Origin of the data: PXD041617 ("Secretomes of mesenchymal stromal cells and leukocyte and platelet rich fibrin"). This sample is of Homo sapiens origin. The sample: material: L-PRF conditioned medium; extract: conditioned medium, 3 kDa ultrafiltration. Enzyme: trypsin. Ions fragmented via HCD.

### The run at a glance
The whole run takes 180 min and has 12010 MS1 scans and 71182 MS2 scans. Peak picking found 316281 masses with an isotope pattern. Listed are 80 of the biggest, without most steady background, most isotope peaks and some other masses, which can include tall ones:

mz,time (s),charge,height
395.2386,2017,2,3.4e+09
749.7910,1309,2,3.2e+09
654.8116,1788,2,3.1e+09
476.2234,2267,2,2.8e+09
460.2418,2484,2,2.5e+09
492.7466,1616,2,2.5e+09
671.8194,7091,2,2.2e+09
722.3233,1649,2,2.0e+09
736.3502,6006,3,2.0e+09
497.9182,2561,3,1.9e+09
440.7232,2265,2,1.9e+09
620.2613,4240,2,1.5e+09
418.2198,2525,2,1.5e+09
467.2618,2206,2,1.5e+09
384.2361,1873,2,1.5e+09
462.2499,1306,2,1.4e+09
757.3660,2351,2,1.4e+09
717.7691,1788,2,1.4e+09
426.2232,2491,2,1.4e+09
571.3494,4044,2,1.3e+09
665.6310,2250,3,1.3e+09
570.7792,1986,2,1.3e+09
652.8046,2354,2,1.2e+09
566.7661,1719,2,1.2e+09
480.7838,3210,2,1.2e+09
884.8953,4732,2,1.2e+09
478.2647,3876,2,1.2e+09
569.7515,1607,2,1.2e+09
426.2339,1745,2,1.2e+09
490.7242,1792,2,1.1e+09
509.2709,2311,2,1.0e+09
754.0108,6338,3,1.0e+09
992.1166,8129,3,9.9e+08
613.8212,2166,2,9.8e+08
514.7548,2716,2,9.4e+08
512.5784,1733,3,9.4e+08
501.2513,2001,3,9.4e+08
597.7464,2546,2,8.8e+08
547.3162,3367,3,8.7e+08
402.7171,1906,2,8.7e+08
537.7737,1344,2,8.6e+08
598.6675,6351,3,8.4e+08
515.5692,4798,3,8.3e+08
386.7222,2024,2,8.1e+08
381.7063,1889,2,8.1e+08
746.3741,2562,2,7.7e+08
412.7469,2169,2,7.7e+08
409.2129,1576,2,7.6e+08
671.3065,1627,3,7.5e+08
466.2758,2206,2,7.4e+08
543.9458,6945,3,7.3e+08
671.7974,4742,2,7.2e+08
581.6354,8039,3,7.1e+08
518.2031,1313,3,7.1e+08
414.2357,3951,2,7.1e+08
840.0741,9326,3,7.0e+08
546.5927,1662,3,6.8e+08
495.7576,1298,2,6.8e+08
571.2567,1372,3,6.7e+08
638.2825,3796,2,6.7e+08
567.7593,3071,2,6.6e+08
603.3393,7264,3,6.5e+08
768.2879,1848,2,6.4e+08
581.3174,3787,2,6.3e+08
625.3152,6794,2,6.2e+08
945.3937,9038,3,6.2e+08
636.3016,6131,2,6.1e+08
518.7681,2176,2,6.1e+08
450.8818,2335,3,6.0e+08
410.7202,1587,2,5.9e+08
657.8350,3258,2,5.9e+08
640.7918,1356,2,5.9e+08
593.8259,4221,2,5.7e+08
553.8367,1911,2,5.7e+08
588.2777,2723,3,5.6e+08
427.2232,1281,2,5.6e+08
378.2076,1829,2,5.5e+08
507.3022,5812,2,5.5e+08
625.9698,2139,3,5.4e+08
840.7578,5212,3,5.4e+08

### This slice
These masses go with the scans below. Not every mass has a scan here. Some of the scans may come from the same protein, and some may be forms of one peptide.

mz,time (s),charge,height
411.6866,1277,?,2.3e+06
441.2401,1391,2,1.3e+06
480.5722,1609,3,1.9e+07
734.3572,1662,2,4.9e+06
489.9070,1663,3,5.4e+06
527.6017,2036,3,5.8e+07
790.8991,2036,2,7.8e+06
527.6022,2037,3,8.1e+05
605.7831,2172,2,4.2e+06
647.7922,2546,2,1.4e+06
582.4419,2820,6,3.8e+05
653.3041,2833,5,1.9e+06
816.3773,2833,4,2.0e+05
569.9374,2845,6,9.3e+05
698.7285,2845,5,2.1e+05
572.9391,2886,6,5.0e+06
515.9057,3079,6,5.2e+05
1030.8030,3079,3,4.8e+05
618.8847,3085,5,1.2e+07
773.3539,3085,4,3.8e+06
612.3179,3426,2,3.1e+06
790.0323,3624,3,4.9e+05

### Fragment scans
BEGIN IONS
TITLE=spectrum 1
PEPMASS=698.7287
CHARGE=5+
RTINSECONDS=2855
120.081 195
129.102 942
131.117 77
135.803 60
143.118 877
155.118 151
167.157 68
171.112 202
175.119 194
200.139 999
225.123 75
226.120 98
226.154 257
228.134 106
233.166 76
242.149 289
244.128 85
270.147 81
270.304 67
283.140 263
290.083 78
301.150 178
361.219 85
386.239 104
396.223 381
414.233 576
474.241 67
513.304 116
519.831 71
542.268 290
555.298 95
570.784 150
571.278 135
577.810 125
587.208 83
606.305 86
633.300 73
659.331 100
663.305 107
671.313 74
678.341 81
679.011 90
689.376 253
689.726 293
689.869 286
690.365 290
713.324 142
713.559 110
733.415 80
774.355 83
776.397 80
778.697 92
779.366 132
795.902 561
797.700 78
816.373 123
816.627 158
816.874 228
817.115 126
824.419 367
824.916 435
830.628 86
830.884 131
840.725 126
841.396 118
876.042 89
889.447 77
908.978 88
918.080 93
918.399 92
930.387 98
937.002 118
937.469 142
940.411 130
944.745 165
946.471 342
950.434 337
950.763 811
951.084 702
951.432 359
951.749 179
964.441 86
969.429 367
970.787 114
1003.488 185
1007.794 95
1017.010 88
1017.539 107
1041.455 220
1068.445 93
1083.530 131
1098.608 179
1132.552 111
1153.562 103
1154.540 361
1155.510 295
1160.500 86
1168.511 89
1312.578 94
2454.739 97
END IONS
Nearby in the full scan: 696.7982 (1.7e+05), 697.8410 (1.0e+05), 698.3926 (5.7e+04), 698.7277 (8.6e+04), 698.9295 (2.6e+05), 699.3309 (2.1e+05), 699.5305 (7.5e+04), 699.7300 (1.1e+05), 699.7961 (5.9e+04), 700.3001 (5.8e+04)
Assignments: 200.139 is a3, 143.118 is a2, 414.233 is int. GDKL, 824.916 is y14^2 iso1, 824.419 is y14^2, 969.429 is y25^3, 946.471 is y7, 171.112 is b2, 175.119 is y1, 1003.488 is y8, 301.150 is int. GDK, 570.784 is y9^2, 840.725 is y22^3, 937.002 is y16^2, 228.134 is b3, 555.298 is y4, 1017.010 is y17^2, 606.305 is y10^2, 361.219 is y3, 678.341 is y17^3, 797.700 is y21^3
Leading candidate: AVGDKLPEC(cam)EADDGC(cam)PKPPEIAHGYVEH(cam)SVR
Confidence in the match: tentative
Alternatives: AVGDKLPEC(cam)EADDGC(cam)PKPPE(cam)IAHGYVEHSVR, speculative
Source protein: Haptoglobin (HP, P00738), if the peptide is right

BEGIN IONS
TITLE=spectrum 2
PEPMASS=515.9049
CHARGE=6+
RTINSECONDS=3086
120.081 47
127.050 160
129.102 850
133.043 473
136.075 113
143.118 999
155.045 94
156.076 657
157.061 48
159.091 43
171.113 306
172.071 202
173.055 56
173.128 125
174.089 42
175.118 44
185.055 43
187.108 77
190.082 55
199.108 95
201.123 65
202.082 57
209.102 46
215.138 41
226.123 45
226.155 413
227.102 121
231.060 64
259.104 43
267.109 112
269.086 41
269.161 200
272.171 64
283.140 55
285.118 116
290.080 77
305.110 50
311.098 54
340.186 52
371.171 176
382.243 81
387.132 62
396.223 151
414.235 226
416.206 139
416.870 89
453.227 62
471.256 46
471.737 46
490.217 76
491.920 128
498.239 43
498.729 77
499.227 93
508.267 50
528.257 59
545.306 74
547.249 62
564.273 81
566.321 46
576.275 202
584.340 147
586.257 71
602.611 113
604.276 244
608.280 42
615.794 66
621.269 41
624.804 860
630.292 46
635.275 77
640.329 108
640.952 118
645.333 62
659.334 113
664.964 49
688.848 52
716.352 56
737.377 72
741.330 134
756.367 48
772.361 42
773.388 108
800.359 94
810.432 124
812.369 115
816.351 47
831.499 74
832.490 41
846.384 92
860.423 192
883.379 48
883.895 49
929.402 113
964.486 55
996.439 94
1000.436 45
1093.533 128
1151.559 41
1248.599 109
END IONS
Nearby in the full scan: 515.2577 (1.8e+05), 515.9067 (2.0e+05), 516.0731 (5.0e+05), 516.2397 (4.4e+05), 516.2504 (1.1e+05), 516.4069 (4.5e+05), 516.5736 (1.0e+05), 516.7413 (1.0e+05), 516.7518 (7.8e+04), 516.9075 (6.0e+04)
Assignments: 143.118 is a2, 624.804 is y11^2, 156.076 is y1, 133.043 is imm. C(cam), 226.155 is int. PK, 171.113 is b2, 604.276 is y5, 414.235 is int. GDKL, 576.275 is y10^2, 371.171 is y6^2, 584.340 is b6, 741.330 is y6, 491.920 is y13^3, 810.432 is b8, 227.102 is int. PE, 640.952 is y17^3, 285.118 is y2, 812.369 is y7, 602.611 is y16^3, 136.075 is imm. Y, 267.109 is y2-H2O, 1248.599 is y11, 199.108 is int. PE-CO, 996.439 is y18^2, 416.870 is y11^3, 564.273 is y15^3, 290.080 is int. EC(cam), 737.377 is y13^2, 586.257 is y5-H2O, 615.794 is y11-H2O^2, 231.060 is int. DD, 387.132 is int. PEC(cam), 547.249 is y4, 645.333 is int. PPEIAH, 173.055 is int. GD, 340.186 is int. LPE, 688.848 is y12^2, 566.321 is b6-H2O, 471.256 is b5, 209.102 is int. AH, 1151.559 is y10
Leading candidate: AVGDKLPEC(cam)EADDGC(cam)PKPPEIAHGYVEH
Confidence in the match: firm
Source protein: Haptoglobin (HP, P00738)

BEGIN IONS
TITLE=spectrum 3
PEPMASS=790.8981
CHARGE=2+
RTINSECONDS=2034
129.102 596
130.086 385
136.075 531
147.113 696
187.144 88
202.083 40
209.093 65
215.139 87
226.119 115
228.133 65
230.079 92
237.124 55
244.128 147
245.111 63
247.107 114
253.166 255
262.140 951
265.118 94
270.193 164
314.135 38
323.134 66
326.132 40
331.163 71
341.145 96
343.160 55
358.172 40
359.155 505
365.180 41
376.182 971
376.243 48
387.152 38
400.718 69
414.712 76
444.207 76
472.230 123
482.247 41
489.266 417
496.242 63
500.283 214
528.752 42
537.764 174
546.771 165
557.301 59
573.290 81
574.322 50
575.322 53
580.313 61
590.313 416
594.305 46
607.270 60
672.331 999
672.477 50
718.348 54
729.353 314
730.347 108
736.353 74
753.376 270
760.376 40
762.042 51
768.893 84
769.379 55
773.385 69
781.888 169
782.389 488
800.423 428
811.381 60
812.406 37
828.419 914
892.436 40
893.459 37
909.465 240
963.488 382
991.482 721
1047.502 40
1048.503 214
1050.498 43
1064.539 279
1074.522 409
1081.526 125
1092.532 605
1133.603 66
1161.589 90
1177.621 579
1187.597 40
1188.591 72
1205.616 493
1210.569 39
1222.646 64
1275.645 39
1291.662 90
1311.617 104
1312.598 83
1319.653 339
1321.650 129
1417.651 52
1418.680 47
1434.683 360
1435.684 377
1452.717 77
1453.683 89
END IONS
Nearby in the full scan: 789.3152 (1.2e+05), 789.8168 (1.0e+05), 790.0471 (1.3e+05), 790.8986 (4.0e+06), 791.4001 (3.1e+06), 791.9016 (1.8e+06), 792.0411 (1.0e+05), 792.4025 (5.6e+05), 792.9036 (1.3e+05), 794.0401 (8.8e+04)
Assignments: 672.331 is b6, 376.182 is y3, 262.140 is y2, 828.419 is b8, 991.482 is b9, 147.113 is y1, 1092.532 is b10, 129.102 is y1-H2O, 1177.621 is a11, 136.075 is imm. Y, 359.155 is y3-NH3, 1205.616 is b11, 782.389 is precursor-NH3^2, 800.423 is a8, 489.266 is y4, 590.313 is y5, 1074.522 is b10-H2O, 130.086 is y1-NH3, 963.488 is a9, 1435.684 is b13 iso1, 1434.683 is b13, 1319.653 is b12, 729.353 is b7, 1064.539 is a10, 753.376 is y6, 253.166 is b2-NH3, 909.465 is y8, 500.283 is b4, 537.764 is b10-H2O^2, 781.888 is precursor-H2O^2, 546.771 is b10^2, 270.193 is b2, 244.128 is y2-H2O, 247.107 is int. YT-H2O, 265.118 is int. YT, 230.079 is int. ND, 1291.662 is a12, 187.144 is int. TL-CO, 215.139 is int. TL, 573.290 is y5-NH3, 444.207 is int. TLND, 414.712 is b8^2, 736.353 is y6-NH3, 1188.591 is b11-NH3, 228.133 is int. LN, 245.111 is y2-NH3, 496.242 is b9^2, 557.301 is b5, 237.124 is int. YT-CO, 343.160 is int. LND, 1417.651 is b13-NH3, 594.305 is b11-H2O^2, 365.180 is b7^2, 202.083 is int. ND-CO, 892.436 is y8-NH3, 1187.597 is b11-H2O, 358.172 is y3-H2O
Leading candidate: LRTEGDGVYTLNDK
Confidence in the match: firm
Source protein: Haptoglobin (HP, P00738) (or a close relative)

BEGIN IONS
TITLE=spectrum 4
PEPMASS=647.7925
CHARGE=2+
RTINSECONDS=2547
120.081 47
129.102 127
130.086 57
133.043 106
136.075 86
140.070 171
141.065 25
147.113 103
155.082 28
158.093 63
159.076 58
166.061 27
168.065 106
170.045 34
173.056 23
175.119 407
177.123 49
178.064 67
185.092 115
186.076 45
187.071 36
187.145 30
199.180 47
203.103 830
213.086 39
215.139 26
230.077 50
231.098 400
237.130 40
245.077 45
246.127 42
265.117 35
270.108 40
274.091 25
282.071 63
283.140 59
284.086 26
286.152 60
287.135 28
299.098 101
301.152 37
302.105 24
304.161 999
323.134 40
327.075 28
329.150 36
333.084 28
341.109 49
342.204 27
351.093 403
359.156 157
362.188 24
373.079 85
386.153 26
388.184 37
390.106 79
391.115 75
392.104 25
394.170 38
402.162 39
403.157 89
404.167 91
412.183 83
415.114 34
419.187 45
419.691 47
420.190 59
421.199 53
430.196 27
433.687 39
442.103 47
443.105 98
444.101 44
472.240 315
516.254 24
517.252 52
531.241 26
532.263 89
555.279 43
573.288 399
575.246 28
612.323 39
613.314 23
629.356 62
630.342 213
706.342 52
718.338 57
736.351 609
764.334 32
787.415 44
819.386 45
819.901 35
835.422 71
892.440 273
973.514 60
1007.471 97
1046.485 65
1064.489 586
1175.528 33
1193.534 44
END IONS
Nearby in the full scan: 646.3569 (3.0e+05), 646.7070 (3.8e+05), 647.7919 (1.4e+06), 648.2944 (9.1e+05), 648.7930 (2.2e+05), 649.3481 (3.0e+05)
Assignments: 203.103 is a2, 736.351 is y6, 1064.489 is y10, 231.098 is b2, 573.288 is y5, 472.240 is y4, 892.440 is y8, 359.156 is y3, 129.102 is y1-H2O, 147.113 is y1, 1007.471 is y9, 136.075 is imm. Y, 835.422 is y7, 1046.485 is y10-H2O, 159.076 is int. EG-CO, 718.338 is y6-H2O, 130.086 is y1-NH3, 230.077 is int. GDG, 1193.534 is y11, 555.279 is y5-H2O, 270.108 is b3-H2O, 213.086 is b2-H2O, 187.071 is int. EG, 265.117 is int. YT, 1175.528 is y11-H2O, 187.145 is int. TL-CO, 215.139 is int. TL, 173.056 is int. GD
Leading candidate: TEGDGVYTLN(-nh3)DK
Confidence in the match: fair
Source protein: Haptoglobin (HP, P00738) (or a close relative), if the peptide is right

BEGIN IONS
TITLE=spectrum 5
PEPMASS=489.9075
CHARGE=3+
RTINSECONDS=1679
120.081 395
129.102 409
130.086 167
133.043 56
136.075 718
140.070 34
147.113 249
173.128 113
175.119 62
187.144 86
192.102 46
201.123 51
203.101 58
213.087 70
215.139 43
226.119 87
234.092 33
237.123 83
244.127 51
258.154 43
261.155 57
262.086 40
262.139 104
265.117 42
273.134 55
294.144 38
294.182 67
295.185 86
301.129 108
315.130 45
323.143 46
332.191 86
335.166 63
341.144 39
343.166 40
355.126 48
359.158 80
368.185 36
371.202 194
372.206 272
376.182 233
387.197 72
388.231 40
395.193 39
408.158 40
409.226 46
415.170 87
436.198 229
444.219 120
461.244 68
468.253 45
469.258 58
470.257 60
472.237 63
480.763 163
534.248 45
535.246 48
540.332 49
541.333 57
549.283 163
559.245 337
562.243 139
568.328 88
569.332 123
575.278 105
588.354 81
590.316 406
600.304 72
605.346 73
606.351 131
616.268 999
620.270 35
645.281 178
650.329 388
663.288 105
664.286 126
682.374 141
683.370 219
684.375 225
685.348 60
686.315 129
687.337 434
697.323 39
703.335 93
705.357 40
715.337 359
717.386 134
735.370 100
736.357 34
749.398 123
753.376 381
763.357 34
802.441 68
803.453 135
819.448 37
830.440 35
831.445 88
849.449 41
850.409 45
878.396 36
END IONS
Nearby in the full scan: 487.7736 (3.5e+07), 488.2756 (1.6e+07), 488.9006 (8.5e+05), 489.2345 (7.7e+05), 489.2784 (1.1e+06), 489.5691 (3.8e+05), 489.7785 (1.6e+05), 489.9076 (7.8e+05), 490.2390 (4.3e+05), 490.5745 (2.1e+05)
Against scan 3, this peptide measures about 113.08 Da lighter. The peaks in common include scan 3's y1, y2, y3, y5 and y6. Shifted by that mass: scan 3's b4 to 387.197 (b3 here), b5 to 444.219 (b4 here), b6 to 559.245 (b5 here), b7 to 616.268 (b6 here), b8 to 715.337 (b7 here).
Assignments: 616.268 is b6, 136.075 is imm. Y, 687.337 is a7, 129.102 is y1-H2O, 590.316 is y5, 753.376 is y6, 715.337 is b7, 559.245 is b5, 147.113 is y1, 376.182 is y3, 130.086 is y1-NH3, 444.219 is b4, 262.139 is y2, 735.370 is y6-H2O, 359.158 is y3-NH3, 387.197 is b3, 472.237 is y4-NH3, 244.127 is y2-H2O, 850.409 is a8, 258.154 is b2, 697.323 is b7-H2O, 878.396 is b8, 368.185 is y6-H2O^2, 736.357 is y6-NH3
Leading candidate: RTEGDGVYTLNDK
Confidence in the match: firm
Source protein: Haptoglobin (HP, P00738) (or a close relative)

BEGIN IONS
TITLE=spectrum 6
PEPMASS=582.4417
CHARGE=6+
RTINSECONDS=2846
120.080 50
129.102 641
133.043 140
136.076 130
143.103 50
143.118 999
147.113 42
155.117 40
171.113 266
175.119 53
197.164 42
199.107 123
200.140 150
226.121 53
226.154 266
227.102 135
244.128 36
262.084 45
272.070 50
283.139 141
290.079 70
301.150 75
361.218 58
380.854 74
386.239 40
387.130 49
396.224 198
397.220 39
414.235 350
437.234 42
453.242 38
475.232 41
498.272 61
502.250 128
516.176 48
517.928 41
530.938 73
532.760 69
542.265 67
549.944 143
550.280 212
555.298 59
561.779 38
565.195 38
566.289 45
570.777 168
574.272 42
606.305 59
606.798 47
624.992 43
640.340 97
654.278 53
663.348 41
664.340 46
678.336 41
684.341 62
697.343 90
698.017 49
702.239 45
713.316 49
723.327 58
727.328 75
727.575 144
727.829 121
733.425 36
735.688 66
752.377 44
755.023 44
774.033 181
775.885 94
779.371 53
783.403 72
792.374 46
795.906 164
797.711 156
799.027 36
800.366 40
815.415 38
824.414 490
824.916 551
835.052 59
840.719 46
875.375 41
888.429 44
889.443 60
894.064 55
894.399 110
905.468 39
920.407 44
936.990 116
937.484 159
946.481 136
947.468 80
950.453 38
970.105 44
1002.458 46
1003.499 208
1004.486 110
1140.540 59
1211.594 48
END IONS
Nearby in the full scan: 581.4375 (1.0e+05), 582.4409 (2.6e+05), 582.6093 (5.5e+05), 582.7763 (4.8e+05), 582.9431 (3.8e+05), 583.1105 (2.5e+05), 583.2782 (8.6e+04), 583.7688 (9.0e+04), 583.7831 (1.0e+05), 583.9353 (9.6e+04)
Against scan 2, this peptide measures about 399.22 Da heavier. Shared peaks include scan 2's b2. Moved by the same mass: that scan's y1 to 555.298 (y4 here), y2 to 684.341 (y5 here), y4 to 946.481 (y7 here), y5 to 1003.499 (y8 here), y6 to 1140.540 (y9 here).
Assignments: 143.118 is a2, 824.916 is y14^2 iso1, 824.414 is y14^2, 414.235 is int. GDKL, 171.113 is b2, 226.154 is int. PK, 550.280 is y14^3 iso1, 1003.499 is y8, 774.033 is y20^3, 570.777 is y9^2, 937.484 is y16^2 iso1, 797.711 is y21^3, 200.140 is a3, 549.944 is y14^3, 133.043 is imm. C(cam), 946.481 is y7, 227.102 is int. PE, 136.076 is imm. Y, 502.250 is y8^2, 199.107 is int. PE-CO, 936.990 is y16^2, 894.399 is y23^3 iso1, 775.885 is y13^2, 697.343 is y18^3, 301.150 is int. GDK, 380.854 is y9^3, 783.403 is y6, 290.079 is int. EC(cam), 735.688 is y19^3, 684.341 is y5, 606.305 is y10^2, 1140.540 is y9, 555.298 is y4, 361.218 is y3, 894.064 is y23^3, 175.119 is y1, 272.070 is int. EC(cam)-H2O, 387.130 is int. PEC(cam), 516.176 is int. PEC(cam)E, 1211.594 is y10, 840.719 is y22^3, 702.239 is int. PEC(cam)EAD, 262.084 is int. EC(cam)-CO, 624.992 is y16^3, 437.234 is int. PPEI, 678.336 is y17^3, 815.415 is y14-H2O^2, 453.242 is b5-H2O, 561.779 is y9-H2O^2, 244.128 is int. DK
Leading candidate: AVGDKLPEC(cam)EADDGC(cam)PKPPEIAHGYVEH(cam)SVR
Confidence in the match: fair
Alternatives: AVGDKLPEC(cam)EADDGC(cam)PKPPEIAHGYVE(cam)HSVR, speculative
Source protein: Haptoglobin (HP, P00738), if the peptide is right

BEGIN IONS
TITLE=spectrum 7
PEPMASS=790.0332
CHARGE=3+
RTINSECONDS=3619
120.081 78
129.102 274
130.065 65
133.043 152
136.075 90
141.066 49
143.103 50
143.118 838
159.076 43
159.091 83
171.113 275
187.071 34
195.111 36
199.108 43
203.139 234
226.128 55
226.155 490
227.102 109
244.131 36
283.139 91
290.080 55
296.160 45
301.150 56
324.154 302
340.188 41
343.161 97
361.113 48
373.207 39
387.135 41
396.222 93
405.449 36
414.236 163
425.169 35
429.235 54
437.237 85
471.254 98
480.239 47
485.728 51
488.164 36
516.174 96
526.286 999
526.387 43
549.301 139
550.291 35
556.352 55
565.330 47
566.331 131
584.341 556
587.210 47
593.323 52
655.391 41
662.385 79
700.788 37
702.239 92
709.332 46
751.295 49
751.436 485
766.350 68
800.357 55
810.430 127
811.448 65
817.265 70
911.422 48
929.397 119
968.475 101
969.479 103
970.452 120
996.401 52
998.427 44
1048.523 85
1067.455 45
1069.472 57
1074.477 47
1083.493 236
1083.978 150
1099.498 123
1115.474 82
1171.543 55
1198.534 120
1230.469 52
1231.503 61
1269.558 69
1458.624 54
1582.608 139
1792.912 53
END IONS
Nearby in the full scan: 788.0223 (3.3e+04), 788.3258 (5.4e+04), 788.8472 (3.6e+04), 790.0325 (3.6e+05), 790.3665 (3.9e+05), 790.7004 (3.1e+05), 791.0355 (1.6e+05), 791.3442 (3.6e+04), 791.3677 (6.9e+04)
Against scan 2, the neutral mass is about 722.31 Da lighter. Recurring here: that scan's b2, b5, b6 and b8. Moved by the same mass: that scan's y11 to 526.286 (y5 here).
Assignments: 526.286 is y5, 143.118 is a2, 584.341 is b6, 226.155 is int. PK, 751.436 is y7, 324.154 is int. PPE, 171.113 is b2, 1083.493 is y10, 203.139 is y2, 414.236 is int. GDKL, 133.043 is imm. C(cam), 549.301 is int. PKPPE, 566.331 is b6-H2O, 810.430 is b8, 1099.498 is b10, 1198.534 is y11, 970.452 is b9, 227.102 is int. PE, 969.479 is y9 iso1, 968.475 is y9, 471.254 is b5, 343.161 is b4, 516.174 is int. PEC(cam)E, 702.239 is int. PEC(cam)EAD, 437.237 is int. PPEI, 662.385 is int. PKPPEI, 1269.558 is y12, 766.350 is y21^3, 301.150 is int. GDK, 290.080 is int. EC(cam), 429.235 is y4, 485.728 is b9^2, 361.113 is int. C(cam)EA, 587.210 is int. PEC(cam)EA, 1074.477 is b20-H2O^2, 199.108 is int. PE-CO, 159.076 is int. AD-CO, 340.188 is int. LPE, 195.111 is int. PP, 187.071 is int. AD
Leading candidate: AVGDKLPEC(cam)EADDGC(cam)PKPPEIA
Confidence in the match: firm
Source protein: Haptoglobin (HP, P00738)

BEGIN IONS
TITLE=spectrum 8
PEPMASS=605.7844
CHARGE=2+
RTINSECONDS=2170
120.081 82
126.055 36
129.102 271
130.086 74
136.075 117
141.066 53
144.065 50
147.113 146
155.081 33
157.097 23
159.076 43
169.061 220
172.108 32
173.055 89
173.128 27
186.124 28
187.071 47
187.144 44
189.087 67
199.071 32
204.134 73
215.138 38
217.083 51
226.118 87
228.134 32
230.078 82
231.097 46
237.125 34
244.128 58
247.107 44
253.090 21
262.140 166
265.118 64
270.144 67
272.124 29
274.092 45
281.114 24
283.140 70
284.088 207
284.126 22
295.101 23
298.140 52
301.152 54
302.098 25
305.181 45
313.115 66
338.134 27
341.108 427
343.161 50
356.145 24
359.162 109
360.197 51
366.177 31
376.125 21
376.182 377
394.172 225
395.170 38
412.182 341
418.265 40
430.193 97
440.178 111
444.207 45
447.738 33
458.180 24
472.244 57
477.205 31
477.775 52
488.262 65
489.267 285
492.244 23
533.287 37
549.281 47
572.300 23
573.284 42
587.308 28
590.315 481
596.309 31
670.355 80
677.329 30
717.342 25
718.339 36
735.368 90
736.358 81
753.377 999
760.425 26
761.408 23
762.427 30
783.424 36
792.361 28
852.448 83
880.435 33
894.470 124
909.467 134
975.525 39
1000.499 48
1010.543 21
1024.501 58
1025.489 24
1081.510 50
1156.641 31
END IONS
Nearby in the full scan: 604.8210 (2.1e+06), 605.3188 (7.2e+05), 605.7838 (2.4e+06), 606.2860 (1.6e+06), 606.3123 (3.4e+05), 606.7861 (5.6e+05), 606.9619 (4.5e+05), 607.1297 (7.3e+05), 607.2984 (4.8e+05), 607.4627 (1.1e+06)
Against scan 5, this peptide measures about 257.15 Da lighter. Shared peaks include that scan's y1, y2, y3, y5 and y6. Shifted by that mass: scan 5's b4 to 187.071 (b2 here), b5 to 302.098 (b3 here).
Assignments: 753.377 is y6, 590.315 is y5, 341.108 is b4-H2O, 376.182 is y3, 489.267 is y4, 129.102 is y1-H2O, 169.061 is b2-H2O, 284.088 is b3-H2O, 262.140 is y2, 147.113 is y1, 909.467 is y8, 136.075 is imm. Y, 440.178 is b5-H2O, 735.368 is y6-H2O, 173.055 is int. GD, 852.448 is y7, 230.078 is int. ND, 736.358 is y6-NH3, 130.086 is y1-NH3, 265.118 is int. YT, 1024.501 is y9, 244.128 is y2-H2O, 472.244 is y4-NH3, 1081.510 is y10, 343.161 is int. LND, 187.071 is b2, 444.207 is int. TLND, 187.144 is int. TL-CO, 247.107 is int. YT-H2O, 159.076 is a2, 573.284 is y5-NH3, 215.138 is int. TL, 237.125 is int. YT-CO, 228.134 is int. LN, 272.124 is int. DGV, 302.098 is b3, 492.244 is int. YTLN, 572.300 is y5-H2O, 157.097 is int. GV
Leading candidate: EGDGVYTLNDK
Confidence in the match: firm
Source protein: Haptoglobin (HP, P00738) (or a close relative)

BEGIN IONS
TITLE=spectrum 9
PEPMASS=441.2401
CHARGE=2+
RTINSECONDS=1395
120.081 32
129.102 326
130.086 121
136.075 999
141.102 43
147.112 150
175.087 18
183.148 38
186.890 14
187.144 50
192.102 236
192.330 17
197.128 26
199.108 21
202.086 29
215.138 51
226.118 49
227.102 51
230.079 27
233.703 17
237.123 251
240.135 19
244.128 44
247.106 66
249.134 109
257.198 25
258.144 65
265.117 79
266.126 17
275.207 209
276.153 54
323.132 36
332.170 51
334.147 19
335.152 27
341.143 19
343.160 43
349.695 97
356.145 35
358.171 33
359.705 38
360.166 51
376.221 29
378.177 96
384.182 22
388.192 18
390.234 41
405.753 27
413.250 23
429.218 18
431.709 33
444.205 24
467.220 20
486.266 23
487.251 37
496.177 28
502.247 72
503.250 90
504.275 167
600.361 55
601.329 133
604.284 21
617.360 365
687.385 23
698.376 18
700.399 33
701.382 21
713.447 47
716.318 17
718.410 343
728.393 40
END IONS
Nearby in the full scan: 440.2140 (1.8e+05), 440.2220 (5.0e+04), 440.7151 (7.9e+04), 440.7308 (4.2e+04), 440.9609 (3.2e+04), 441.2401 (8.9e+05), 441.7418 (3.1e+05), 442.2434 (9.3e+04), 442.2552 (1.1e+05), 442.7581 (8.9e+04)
Assignments: 136.075 is imm. Y, 617.360 is y5, 718.410 is y6, 129.102 is y1-H2O, 237.123 is a2, 275.207 is y2, 504.275 is y4, 147.112 is y1, 130.086 is y1-NH3, 265.117 is b2, 247.106 is b2-H2O, 215.138 is int. TL, 187.144 is int. TL-CO, 244.128 is y4-NH3^2, 343.160 is int. LND, 390.234 is y3, 359.705 is y6^2, 487.251 is y4-NH3, 700.399 is y6-H2O, 358.171 is int. NDK, 197.128 is int. TL-H2O, 257.198 is y2-H2O, 444.205 is int. TLND, 486.266 is y4-H2O, 701.382 is y6-NH3
Leading candidate: YTLNDKK
Confidence in the match: firm
Source protein: Haptoglobin (HP, P00738) (or a close relative)

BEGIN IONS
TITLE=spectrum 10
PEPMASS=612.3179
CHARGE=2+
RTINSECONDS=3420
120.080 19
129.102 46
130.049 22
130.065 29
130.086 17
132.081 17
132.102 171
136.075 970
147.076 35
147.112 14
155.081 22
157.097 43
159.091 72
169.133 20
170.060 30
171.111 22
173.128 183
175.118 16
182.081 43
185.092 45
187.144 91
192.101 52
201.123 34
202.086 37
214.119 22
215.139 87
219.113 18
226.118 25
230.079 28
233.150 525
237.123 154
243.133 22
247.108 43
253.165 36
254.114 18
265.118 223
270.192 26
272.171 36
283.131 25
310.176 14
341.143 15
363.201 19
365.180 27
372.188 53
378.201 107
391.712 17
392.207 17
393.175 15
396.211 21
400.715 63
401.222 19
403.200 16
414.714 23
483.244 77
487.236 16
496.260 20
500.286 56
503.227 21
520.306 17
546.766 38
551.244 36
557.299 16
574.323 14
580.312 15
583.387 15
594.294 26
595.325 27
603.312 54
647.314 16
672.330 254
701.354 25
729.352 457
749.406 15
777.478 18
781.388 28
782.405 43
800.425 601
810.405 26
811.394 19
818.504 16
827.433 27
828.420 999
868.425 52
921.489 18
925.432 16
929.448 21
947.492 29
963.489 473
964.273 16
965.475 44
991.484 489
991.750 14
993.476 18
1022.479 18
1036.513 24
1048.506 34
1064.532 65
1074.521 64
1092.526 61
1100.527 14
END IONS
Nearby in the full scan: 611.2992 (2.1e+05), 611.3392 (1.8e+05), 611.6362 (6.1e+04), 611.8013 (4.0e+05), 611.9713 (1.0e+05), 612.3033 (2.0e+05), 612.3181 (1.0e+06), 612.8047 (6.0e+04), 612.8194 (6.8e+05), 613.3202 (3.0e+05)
Compared with scan 3, this peptide measures about 357.16 Da lighter. Shared peaks include that scan's b6, b7, b7^2, b8, b8^2, b9, b10 and b10^2. Shifted by that mass: that scan's y4 to 132.102 (y1 here), y5 to 233.150 (y2 here), y6 to 396.211 (y3 here).
Assignments: 828.420 is b8, 136.075 is imm. Y, 800.425 is a8, 233.150 is y2, 991.484 is b9, 963.489 is a9, 729.352 is b7, 672.330 is b6, 265.118 is int. YT, 132.102 is y1, 237.123 is int. YT-CO, 378.201 is y3-H2O, 215.139 is y2-H2O, 1064.532 is a10, 1074.521 is b10-H2O, 1092.526 is b10, 500.286 is b4, 603.312 is precursor-H2O^2, 129.102 is int. GV-CO, 247.108 is int. YT-H2O, 157.097 is int. GV, 546.766 is b10^2, 253.165 is b2-NH3, 230.079 is int. GDG, 365.180 is b7^2, 810.405 is b8-H2O, 270.192 is b2, 701.354 is a7, 414.714 is b8^2, 396.211 is y3, 811.394 is b8-NH3, 487.236 is b9-H2O^2, 557.299 is b5
Leading candidate: LRTEGDGVYTL
Confidence in the match: firm
Source protein: Haptoglobin (HP, P00738) (or a close relative)

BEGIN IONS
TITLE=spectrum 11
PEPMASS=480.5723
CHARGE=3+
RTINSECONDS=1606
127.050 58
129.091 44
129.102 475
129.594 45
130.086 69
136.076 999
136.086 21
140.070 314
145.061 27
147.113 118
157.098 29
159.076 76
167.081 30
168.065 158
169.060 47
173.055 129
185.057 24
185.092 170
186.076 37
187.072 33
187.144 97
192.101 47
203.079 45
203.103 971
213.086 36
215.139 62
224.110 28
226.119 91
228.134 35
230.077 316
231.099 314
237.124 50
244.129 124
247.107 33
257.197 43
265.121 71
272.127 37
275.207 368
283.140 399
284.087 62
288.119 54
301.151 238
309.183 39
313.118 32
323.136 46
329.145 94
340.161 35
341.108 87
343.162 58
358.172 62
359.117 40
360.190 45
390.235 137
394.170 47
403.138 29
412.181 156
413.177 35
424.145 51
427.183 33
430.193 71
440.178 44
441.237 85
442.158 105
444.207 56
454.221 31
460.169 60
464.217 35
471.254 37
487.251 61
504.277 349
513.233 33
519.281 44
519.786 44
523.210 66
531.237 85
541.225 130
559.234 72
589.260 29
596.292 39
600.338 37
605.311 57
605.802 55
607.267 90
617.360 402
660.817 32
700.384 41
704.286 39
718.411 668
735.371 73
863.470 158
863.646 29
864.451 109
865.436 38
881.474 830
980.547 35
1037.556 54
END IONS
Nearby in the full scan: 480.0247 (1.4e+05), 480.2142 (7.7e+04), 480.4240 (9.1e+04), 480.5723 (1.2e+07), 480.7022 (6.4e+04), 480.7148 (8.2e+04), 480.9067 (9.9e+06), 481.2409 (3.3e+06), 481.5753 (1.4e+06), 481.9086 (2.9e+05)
Relative to scan 9, this peptide measures about 558.23 Da heavier. The peaks in common include scan 9's y1, y2, y3, y4, y5 and y6.
Assignments: 136.076 is imm. Y, 203.103 is a2, 881.474 is y7, 718.411 is y6, 129.102 is y1-H2O, 617.360 is y5, 275.207 is y2, 504.277 is y4, 230.077 is int. ND, 231.099 is b2, 863.470 is y7-H2O, 390.235 is y3, 541.225 is b6-H2O, 173.055 is int. GD, 244.129 is y4-NH3^2, 147.113 is y1, 864.451 is y7-NH3, 442.158 is b5-H2O, 187.144 is int. TL-CO, 329.145 is int. GDGV, 441.237 is y7^2, 531.237 is a6, 159.076 is int. EG-CO, 559.234 is b6, 265.121 is int. YT, 130.086 is y1-NH3, 358.172 is int. NDK, 215.139 is int. TL, 487.251 is y4-NH3, 460.169 is b5, 343.162 is int. LND, 605.311 is y11^2, 444.207 is int. TLND, 288.119 is b3, 1037.556 is y9, 237.124 is int. YT-CO, 169.060 is int. EG-H2O, 129.594 is y2-NH3^2, 519.786 is y9^2 iso1, 519.281 is y9^2, 257.197 is y2-H2O, 359.117 is int. EGDG, 596.292 is y11-H2O^2, 309.183 is y5^2, 704.286 is b7-H2O, 471.254 is int. LNDK, 600.338 is y5-NH3, 272.127 is int. DGV, 213.086 is b2-H2O, 980.547 is y8, 228.134 is int. LN, 247.107 is int. YT-H2O, 187.072 is int. EG, 660.817 is y12-H2O^2, 157.098 is int. GV, 403.138 is b4, 145.061 is int. GD-CO
Leading candidate: TEGDGVYTLNDKK
Confidence in the match: firm
Source protein: Haptoglobin (HP, P00738) (or a close relative)

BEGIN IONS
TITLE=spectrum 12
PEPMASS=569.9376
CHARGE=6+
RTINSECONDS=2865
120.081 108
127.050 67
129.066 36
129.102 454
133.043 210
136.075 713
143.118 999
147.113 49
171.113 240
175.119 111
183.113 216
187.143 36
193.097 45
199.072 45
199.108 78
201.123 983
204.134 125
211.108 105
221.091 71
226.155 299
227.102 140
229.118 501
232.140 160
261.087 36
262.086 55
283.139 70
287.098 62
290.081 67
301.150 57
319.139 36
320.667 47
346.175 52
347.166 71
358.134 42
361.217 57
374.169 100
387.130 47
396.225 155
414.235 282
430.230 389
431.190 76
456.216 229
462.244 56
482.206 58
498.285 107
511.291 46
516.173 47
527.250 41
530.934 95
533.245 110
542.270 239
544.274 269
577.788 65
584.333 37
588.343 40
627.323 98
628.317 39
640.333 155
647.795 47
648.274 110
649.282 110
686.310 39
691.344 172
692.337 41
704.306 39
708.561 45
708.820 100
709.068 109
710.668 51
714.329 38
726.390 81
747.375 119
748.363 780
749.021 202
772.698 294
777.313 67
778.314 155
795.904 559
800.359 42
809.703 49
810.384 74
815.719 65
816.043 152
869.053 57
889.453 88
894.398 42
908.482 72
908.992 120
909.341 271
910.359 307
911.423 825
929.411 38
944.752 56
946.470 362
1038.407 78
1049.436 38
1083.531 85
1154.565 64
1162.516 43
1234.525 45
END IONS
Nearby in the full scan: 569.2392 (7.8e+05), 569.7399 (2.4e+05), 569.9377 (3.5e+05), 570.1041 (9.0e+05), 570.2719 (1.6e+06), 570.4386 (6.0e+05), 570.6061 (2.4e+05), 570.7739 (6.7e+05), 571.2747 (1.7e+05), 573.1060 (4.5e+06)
Assignments: 143.118 is a2, 136.075 is imm. Y, 795.904 is y14^2, 946.470 is y8, 772.698 is y21^3, 414.235 is int. GDKL, 171.113 is b2, 542.270 is y9^2, 133.043 is imm. C(cam), 749.021 is y20^3, 747.375 is y13^2, 175.119 is y1, 498.285 is y4, 627.323 is y5, 530.934 is y14^3, 889.453 is y7, 1083.531 is y9, 726.390 is y6, 908.482 is y16^2, 577.788 is y10^2, 815.719 is y22^3, 1154.565 is y10, 301.150 is int. GDK, 869.053 is y23^3, 361.217 is y3, 710.668 is y19^3, 387.130 is int. PEC(cam), 516.173 is int. PEC(cam)E, 584.333 is b6
Leading candidate: AVGDKLPEC(cam)EADD(-h2o)GC(cam)PKPPEIAHGYVEHSVR
Confidence in the match: speculative
Alternatives: AVGDKLPEC(cam)EAD(-h2o)DGC(cam)PKPPEIAHGYVEHSVR, speculative; AVGDKLPE(-h2o)C(cam)EADDGC(cam)PKPPEIAHGYVEHSVR, speculative; AVGDKLPEC(cam)E(-h2o)ADDGC(cam)PKPPEIAHGYVEHSVR, speculative
Source protein: Haptoglobin (HP, P00738), if the peptide is right

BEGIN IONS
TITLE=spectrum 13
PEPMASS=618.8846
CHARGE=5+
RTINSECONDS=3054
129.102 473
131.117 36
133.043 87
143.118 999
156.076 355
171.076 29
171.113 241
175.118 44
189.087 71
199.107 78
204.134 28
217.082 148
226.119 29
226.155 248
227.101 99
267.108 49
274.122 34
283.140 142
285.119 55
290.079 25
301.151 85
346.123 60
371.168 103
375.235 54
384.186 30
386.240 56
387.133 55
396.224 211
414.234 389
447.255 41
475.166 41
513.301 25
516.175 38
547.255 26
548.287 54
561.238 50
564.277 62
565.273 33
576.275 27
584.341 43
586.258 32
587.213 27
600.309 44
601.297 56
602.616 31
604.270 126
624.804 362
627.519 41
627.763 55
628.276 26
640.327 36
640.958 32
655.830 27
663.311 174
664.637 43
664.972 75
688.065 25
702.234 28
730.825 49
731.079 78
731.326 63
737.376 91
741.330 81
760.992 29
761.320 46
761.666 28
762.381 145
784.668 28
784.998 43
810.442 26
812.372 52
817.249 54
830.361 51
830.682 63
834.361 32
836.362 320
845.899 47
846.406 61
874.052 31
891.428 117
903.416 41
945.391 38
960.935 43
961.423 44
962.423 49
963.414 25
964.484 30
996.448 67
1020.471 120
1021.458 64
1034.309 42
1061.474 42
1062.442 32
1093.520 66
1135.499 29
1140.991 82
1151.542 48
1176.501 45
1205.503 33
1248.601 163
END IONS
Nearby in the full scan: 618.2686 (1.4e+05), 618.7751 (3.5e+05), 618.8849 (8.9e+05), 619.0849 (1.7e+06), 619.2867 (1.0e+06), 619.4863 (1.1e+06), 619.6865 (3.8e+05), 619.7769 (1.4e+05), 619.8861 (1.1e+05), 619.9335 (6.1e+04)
Same neutral mass as scan 2, at another charge. Shared peaks include scan 2's y10^2, y11, y11^2, y13^2, y15^3, y16^3, y17^3 and y18^2.
Assignments: 143.118 is a2, 414.234 is int. GDKL, 624.804 is y11^2, 156.076 is y1, 836.362 is y22^3, 226.155 is int. PK, 171.113 is b2, 1248.601 is y11, 604.270 is y5, 371.168 is y6^2, 227.101 is int. PE, 737.376 is y13^2, 133.043 is imm. C(cam), 301.151 is int. GDK, 1140.991 is y20^2, 741.330 is y6, 199.107 is int. PE-CO, 664.972 is y18^3 iso1, 996.448 is y18^2, 564.277 is y15^3, 846.406 is y15^2 iso1, 285.119 is y2, 387.133 is int. PEC(cam), 812.372 is y7, 267.108 is y2-H2O, 1151.542 is y10, 845.899 is y15^2, 761.320 is y20^3 iso1, 961.423 is b18-H2O^2, 584.341 is b6, 664.637 is y18^3, 960.935 is y17^2, 903.416 is y16^2, 516.175 is int. PEC(cam)E, 1205.503 is y21^2, 586.258 is y5-H2O, 640.958 is y17^3, 874.052 is y23^3, 602.616 is y16^3, 384.186 is y3, 760.992 is y20^3, 702.234 is int. PEC(cam)EAD, 587.213 is int. PEC(cam)EA, 576.275 is y10^2, 547.255 is y4, 810.442 is b8, 290.079 is int. EC(cam)
Leading candidate: AVGDKLPEC(cam)EADDGC(cam)PKPPEIAHGYVEH
Confidence in the match: firm
Source protein: Haptoglobin (HP, P00738)

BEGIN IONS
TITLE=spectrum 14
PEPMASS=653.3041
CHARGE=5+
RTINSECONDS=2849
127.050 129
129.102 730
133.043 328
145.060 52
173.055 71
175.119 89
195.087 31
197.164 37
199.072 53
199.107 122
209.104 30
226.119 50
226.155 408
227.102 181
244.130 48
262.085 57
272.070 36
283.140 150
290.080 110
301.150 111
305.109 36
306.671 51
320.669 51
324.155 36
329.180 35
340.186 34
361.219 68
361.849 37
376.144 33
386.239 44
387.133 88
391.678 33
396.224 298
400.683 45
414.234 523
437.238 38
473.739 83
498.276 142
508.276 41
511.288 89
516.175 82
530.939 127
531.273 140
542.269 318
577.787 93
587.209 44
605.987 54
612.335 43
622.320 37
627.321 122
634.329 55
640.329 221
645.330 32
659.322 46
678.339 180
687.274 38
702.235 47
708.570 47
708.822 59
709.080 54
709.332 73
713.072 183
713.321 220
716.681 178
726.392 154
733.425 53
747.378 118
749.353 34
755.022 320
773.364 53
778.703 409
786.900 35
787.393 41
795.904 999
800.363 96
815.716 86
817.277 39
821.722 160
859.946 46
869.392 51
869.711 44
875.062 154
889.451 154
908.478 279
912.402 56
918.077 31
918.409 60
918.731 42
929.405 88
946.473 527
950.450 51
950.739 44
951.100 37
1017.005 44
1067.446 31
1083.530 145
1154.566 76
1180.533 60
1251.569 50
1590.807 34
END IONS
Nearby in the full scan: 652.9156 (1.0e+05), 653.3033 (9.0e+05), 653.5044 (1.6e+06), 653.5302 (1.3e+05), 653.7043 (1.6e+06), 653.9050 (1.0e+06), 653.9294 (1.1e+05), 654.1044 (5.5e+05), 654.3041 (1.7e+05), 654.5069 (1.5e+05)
Assignments: 795.904 is y14^2, 946.473 is y8, 414.234 is b4, 778.703 is y21^3, 226.155 is int. PK, 133.043 is imm. C(cam), 755.022 is y20^3, 542.269 is y9^2, 396.224 is b4-H2O, 908.478 is y16^2, 640.329 is b6, 227.102 is int. PE, 678.339 is y18^3, 716.681 is y19^3, 821.722 is y22^3, 726.392 is y6, 875.062 is y23^3, 889.451 is y7, 283.140 is b3-H2O, 1083.530 is y9, 498.276 is y4, 531.273 is y14^3 iso1, 530.939 is y14^3, 627.321 is y5, 199.107 is b4-NH3^2, 747.378 is y13^2, 301.150 is b3, 290.080 is int. EC(cam), 800.363 is b7, 577.787 is y10^2, 175.119 is y1, 511.288 is b5, 387.133 is int. PEC(cam), 929.405 is b8, 473.739 is y8^2, 516.175 is int. PEC(cam)E, 1154.566 is y10, 173.055 is b2, 361.219 is y3, 918.409 is y24^3 iso1, 262.085 is int. EC(cam)-CO, 634.329 is y11^2, 605.987 is y16^3, 145.060 is a2, 320.669 is b6^2, 244.130 is int. DK, 702.235 is int. PEC(cam)EAD, 859.946 is y15^2, 400.683 is b7^2, 1017.005 is y18^2, 386.239 is a4, 587.209 is int. PEC(cam)EA, 612.335 is a6, 787.393 is y14-NH3^2, 508.276 is int. PPEIA, 437.238 is int. PPEI, 361.849 is y9^3, 622.320 is b6-H2O, 324.155 is int. PPE, 272.070 is int. EC(cam)-H2O, 786.900 is y14-H2O^2, 1590.807 is y14, 340.186 is int. LPE, 391.678 is b7-H2O^2, 195.087 is int. HG, 918.077 is y24^3, 209.104 is int. AH
Leading candidate: GDKLPEC(cam)EADDGC(cam)PKPPEIAHGYVEHSVR
Confidence in the match: firm
Source protein: Haptoglobin (HP, P00738)

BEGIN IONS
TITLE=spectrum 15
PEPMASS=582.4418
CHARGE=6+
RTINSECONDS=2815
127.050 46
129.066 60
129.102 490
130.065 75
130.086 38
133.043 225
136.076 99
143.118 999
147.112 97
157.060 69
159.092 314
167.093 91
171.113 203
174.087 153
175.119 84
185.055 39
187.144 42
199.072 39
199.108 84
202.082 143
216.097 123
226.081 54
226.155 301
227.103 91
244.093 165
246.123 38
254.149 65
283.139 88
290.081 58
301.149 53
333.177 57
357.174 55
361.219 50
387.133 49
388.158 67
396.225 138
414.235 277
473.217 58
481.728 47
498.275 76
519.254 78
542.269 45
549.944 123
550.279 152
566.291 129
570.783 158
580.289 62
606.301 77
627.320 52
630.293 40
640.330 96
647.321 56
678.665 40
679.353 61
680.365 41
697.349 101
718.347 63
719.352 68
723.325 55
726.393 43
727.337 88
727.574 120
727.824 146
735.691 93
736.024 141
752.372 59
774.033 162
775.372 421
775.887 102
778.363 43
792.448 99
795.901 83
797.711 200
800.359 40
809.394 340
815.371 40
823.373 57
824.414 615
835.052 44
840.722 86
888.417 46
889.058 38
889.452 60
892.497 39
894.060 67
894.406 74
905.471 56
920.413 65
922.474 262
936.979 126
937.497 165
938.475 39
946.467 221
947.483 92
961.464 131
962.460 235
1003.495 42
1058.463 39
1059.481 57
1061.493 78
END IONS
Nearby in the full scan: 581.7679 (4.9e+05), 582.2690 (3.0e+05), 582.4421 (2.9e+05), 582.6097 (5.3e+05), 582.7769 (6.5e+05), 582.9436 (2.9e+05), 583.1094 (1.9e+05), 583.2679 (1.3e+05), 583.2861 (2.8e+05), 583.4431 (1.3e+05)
Relative to scan 14, the neutral mass is about 227.12 Da heavier. Shared peaks include that scan's y1, y3, y4, y5, y6, y7 and y8.
Assignments: 143.118 is a2, 824.414 is y14^2, 414.235 is int. GDKL, 133.043 is imm. C(cam), 946.467 is y8, 171.113 is b2, 797.711 is y21^3, 774.033 is y20^3, 570.783 is y9^2, 550.279 is y14^3 iso1, 736.024 is y19^3 iso1, 936.979 is y16^2, 549.944 is y14^3, 775.887 is y13^2, 697.349 is y18^3, 136.076 is imm. Y, 735.691 is y19^3, 840.722 is y22^3, 175.119 is y1, 606.301 is y10^2, 498.275 is y4, 894.060 is y23^3, 718.347 is y12-H2O^2, 889.452 is y7, 301.149 is int. GDK, 627.320 is y5, 361.219 is y3, 387.133 is int. PEC(cam), 726.393 is y6
Leading candidate: AVGDKLPEC(cam)EADDGC(cam)PKPPEIAH(cam)GYVEHSVR
Confidence in the match: fair
Source protein: Haptoglobin (HP, P00738), if the peptide is right

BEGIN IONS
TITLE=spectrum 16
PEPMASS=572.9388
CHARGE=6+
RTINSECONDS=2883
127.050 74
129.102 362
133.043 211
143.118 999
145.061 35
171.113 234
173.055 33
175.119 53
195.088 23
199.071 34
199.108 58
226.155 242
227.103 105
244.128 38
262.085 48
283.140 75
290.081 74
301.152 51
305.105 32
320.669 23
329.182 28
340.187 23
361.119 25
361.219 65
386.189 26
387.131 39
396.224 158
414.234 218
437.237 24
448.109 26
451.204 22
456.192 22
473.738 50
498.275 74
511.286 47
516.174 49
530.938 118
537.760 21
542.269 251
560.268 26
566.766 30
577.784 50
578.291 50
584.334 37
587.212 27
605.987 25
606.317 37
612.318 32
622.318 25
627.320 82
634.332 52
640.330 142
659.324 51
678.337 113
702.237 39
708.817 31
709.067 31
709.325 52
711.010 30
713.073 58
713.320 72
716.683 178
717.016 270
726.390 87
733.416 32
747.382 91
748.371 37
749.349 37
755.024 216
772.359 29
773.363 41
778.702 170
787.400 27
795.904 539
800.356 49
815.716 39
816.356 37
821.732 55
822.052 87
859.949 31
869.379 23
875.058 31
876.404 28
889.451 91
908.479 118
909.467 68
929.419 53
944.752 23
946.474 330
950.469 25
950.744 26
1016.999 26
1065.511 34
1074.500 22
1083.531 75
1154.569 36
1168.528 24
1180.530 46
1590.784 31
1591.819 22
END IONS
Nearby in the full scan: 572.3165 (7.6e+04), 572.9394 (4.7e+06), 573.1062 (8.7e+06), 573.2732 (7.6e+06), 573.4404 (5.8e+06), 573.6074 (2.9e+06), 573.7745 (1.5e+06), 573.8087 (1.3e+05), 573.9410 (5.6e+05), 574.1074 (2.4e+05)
Against scan 14, this peptide measures about 170.11 Da heavier. Recurring here: that scan's y16^2, y16^3, y18^2, y18^3, y19^3, y20^3, y21^3 and y23^3. Moved by the same mass: that scan's b4 to 584.334 (b6 here).
Assignments: 143.118 is a2, 795.904 is y14^2, 946.474 is y8, 717.016 is y19^3 iso1, 542.269 is y9^2, 226.155 is int. PK, 171.113 is b2, 414.234 is int. GDKL, 755.024 is y20^3, 133.043 is imm. C(cam), 716.683 is y19^3, 778.702 is y21^3, 530.938 is y14^3, 908.479 is y16^2, 678.337 is y18^3, 227.103 is int. PE, 889.451 is y7, 747.382 is y13^2, 726.390 is y6, 627.320 is y5, 1083.531 is y9, 290.081 is int. EC(cam), 498.275 is y4, 361.219 is y3, 199.108 is int. PE-CO, 175.119 is y1, 634.332 is y11^2, 301.152 is int. GDK, 659.324 is y17^3, 578.291 is y10^2 iso1, 473.738 is y8^2, 577.784 is y10^2, 516.174 is int. PEC(cam)E, 262.085 is int. EC(cam)-CO, 387.131 is int. PEC(cam), 702.237 is int. PEC(cam)EAD, 244.128 is int. DK, 584.334 is b6, 606.317 is y16^3 iso1, 1154.569 is y10, 145.061 is int. GD-CO, 1065.511 is y9-H2O, 173.055 is int. GD, 859.949 is y15^2, 875.058 is y23^3, 1590.784 is y14, 787.400 is y14-NH3^2, 587.212 is int. PEC(cam)EA, 1016.999 is y18^2, 448.109 is int. DDGC(cam), 361.119 is int. C(cam)EA, 605.987 is y16^3, 437.237 is int. PPEI, 340.187 is int. LPE, 195.088 is int. HG
Leading candidate: AVGDKLPEC(cam)EADDGC(cam)PKPPEIAHGYVEHSVR
Confidence in the match: firm
Source protein: Haptoglobin (HP, P00738)

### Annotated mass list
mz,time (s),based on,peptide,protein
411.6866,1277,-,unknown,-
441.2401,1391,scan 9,YTLNDKK,HP (or a close relative)
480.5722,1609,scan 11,TEGDGVYTLNDKK,HP (or a close relative)
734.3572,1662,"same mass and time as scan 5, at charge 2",RTEGDGVYTLNDK,HP (or a close relative)
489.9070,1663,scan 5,RTEGDGVYTLNDK,HP (or a close relative)
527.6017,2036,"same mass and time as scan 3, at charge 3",LRTEGDGVYTLNDK,HP (or a close relative)
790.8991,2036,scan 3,LRTEGDGVYTLNDK,HP (or a close relative)
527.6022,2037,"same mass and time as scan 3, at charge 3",LRTEGDGVYTLNDK,HP (or a close relative)
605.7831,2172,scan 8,EGDGVYTLNDK,HP (or a close relative)
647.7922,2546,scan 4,TEGDGVYTLN(-nh3)DK (uncertain),"HP (or a close relative), if the peptide is right"
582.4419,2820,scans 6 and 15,AVGDKLPEC(cam)EADDGC(cam)PKPPEIAHGYVEH(cam)SVR (uncertain),"HP, if the peptide is right"
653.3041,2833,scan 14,GDKLPEC(cam)EADDGC(cam)PKPPEIAHGYVEHSVR,HP
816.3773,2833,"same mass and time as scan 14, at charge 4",GDKLPEC(cam)EADDGC(cam)PKPPEIAHGYVEHSVR,HP
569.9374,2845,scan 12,AVGDKLPEC(cam)EADD(-h2o)GC(cam)PKPPEIAHGYVEHSVR (only a guess),"HP, if the peptide is right"
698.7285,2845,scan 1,AVGDKLPEC(cam)EADDGC(cam)PKPPEIAHGYVEH(cam)SVR (uncertain),"HP, if the peptide is right"
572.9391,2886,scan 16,AVGDKLPEC(cam)EADDGC(cam)PKPPEIAHGYVEHSVR,HP
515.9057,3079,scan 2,AVGDKLPEC(cam)EADDGC(cam)PKPPEIAHGYVEH,HP
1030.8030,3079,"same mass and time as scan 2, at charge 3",AVGDKLPEC(cam)EADDGC(cam)PKPPEIAHGYVEH,HP
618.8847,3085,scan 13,AVGDKLPEC(cam)EADDGC(cam)PKPPEIAHGYVEH,HP
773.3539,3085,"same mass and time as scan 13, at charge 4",AVGDKLPEC(cam)EADDGC(cam)PKPPEIAHGYVEH,HP
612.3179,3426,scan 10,LRTEGDGVYTL,HP (or a close relative)
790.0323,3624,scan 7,AVGDKLPEC(cam)EADDGC(cam)PKPPEIA,HP

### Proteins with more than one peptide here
- Scans 2, 3, 5, 7, 8, 9, 10, 11, 13, 14 and 16: 10 peptides of Haptoglobin (HP, P00738). These scans cover residues 58-72 and 78-108 of its 406 residues. 6 of the peptides could also come from a close relative. Scans 1, 4, 6, 12 and 15 may belong here too.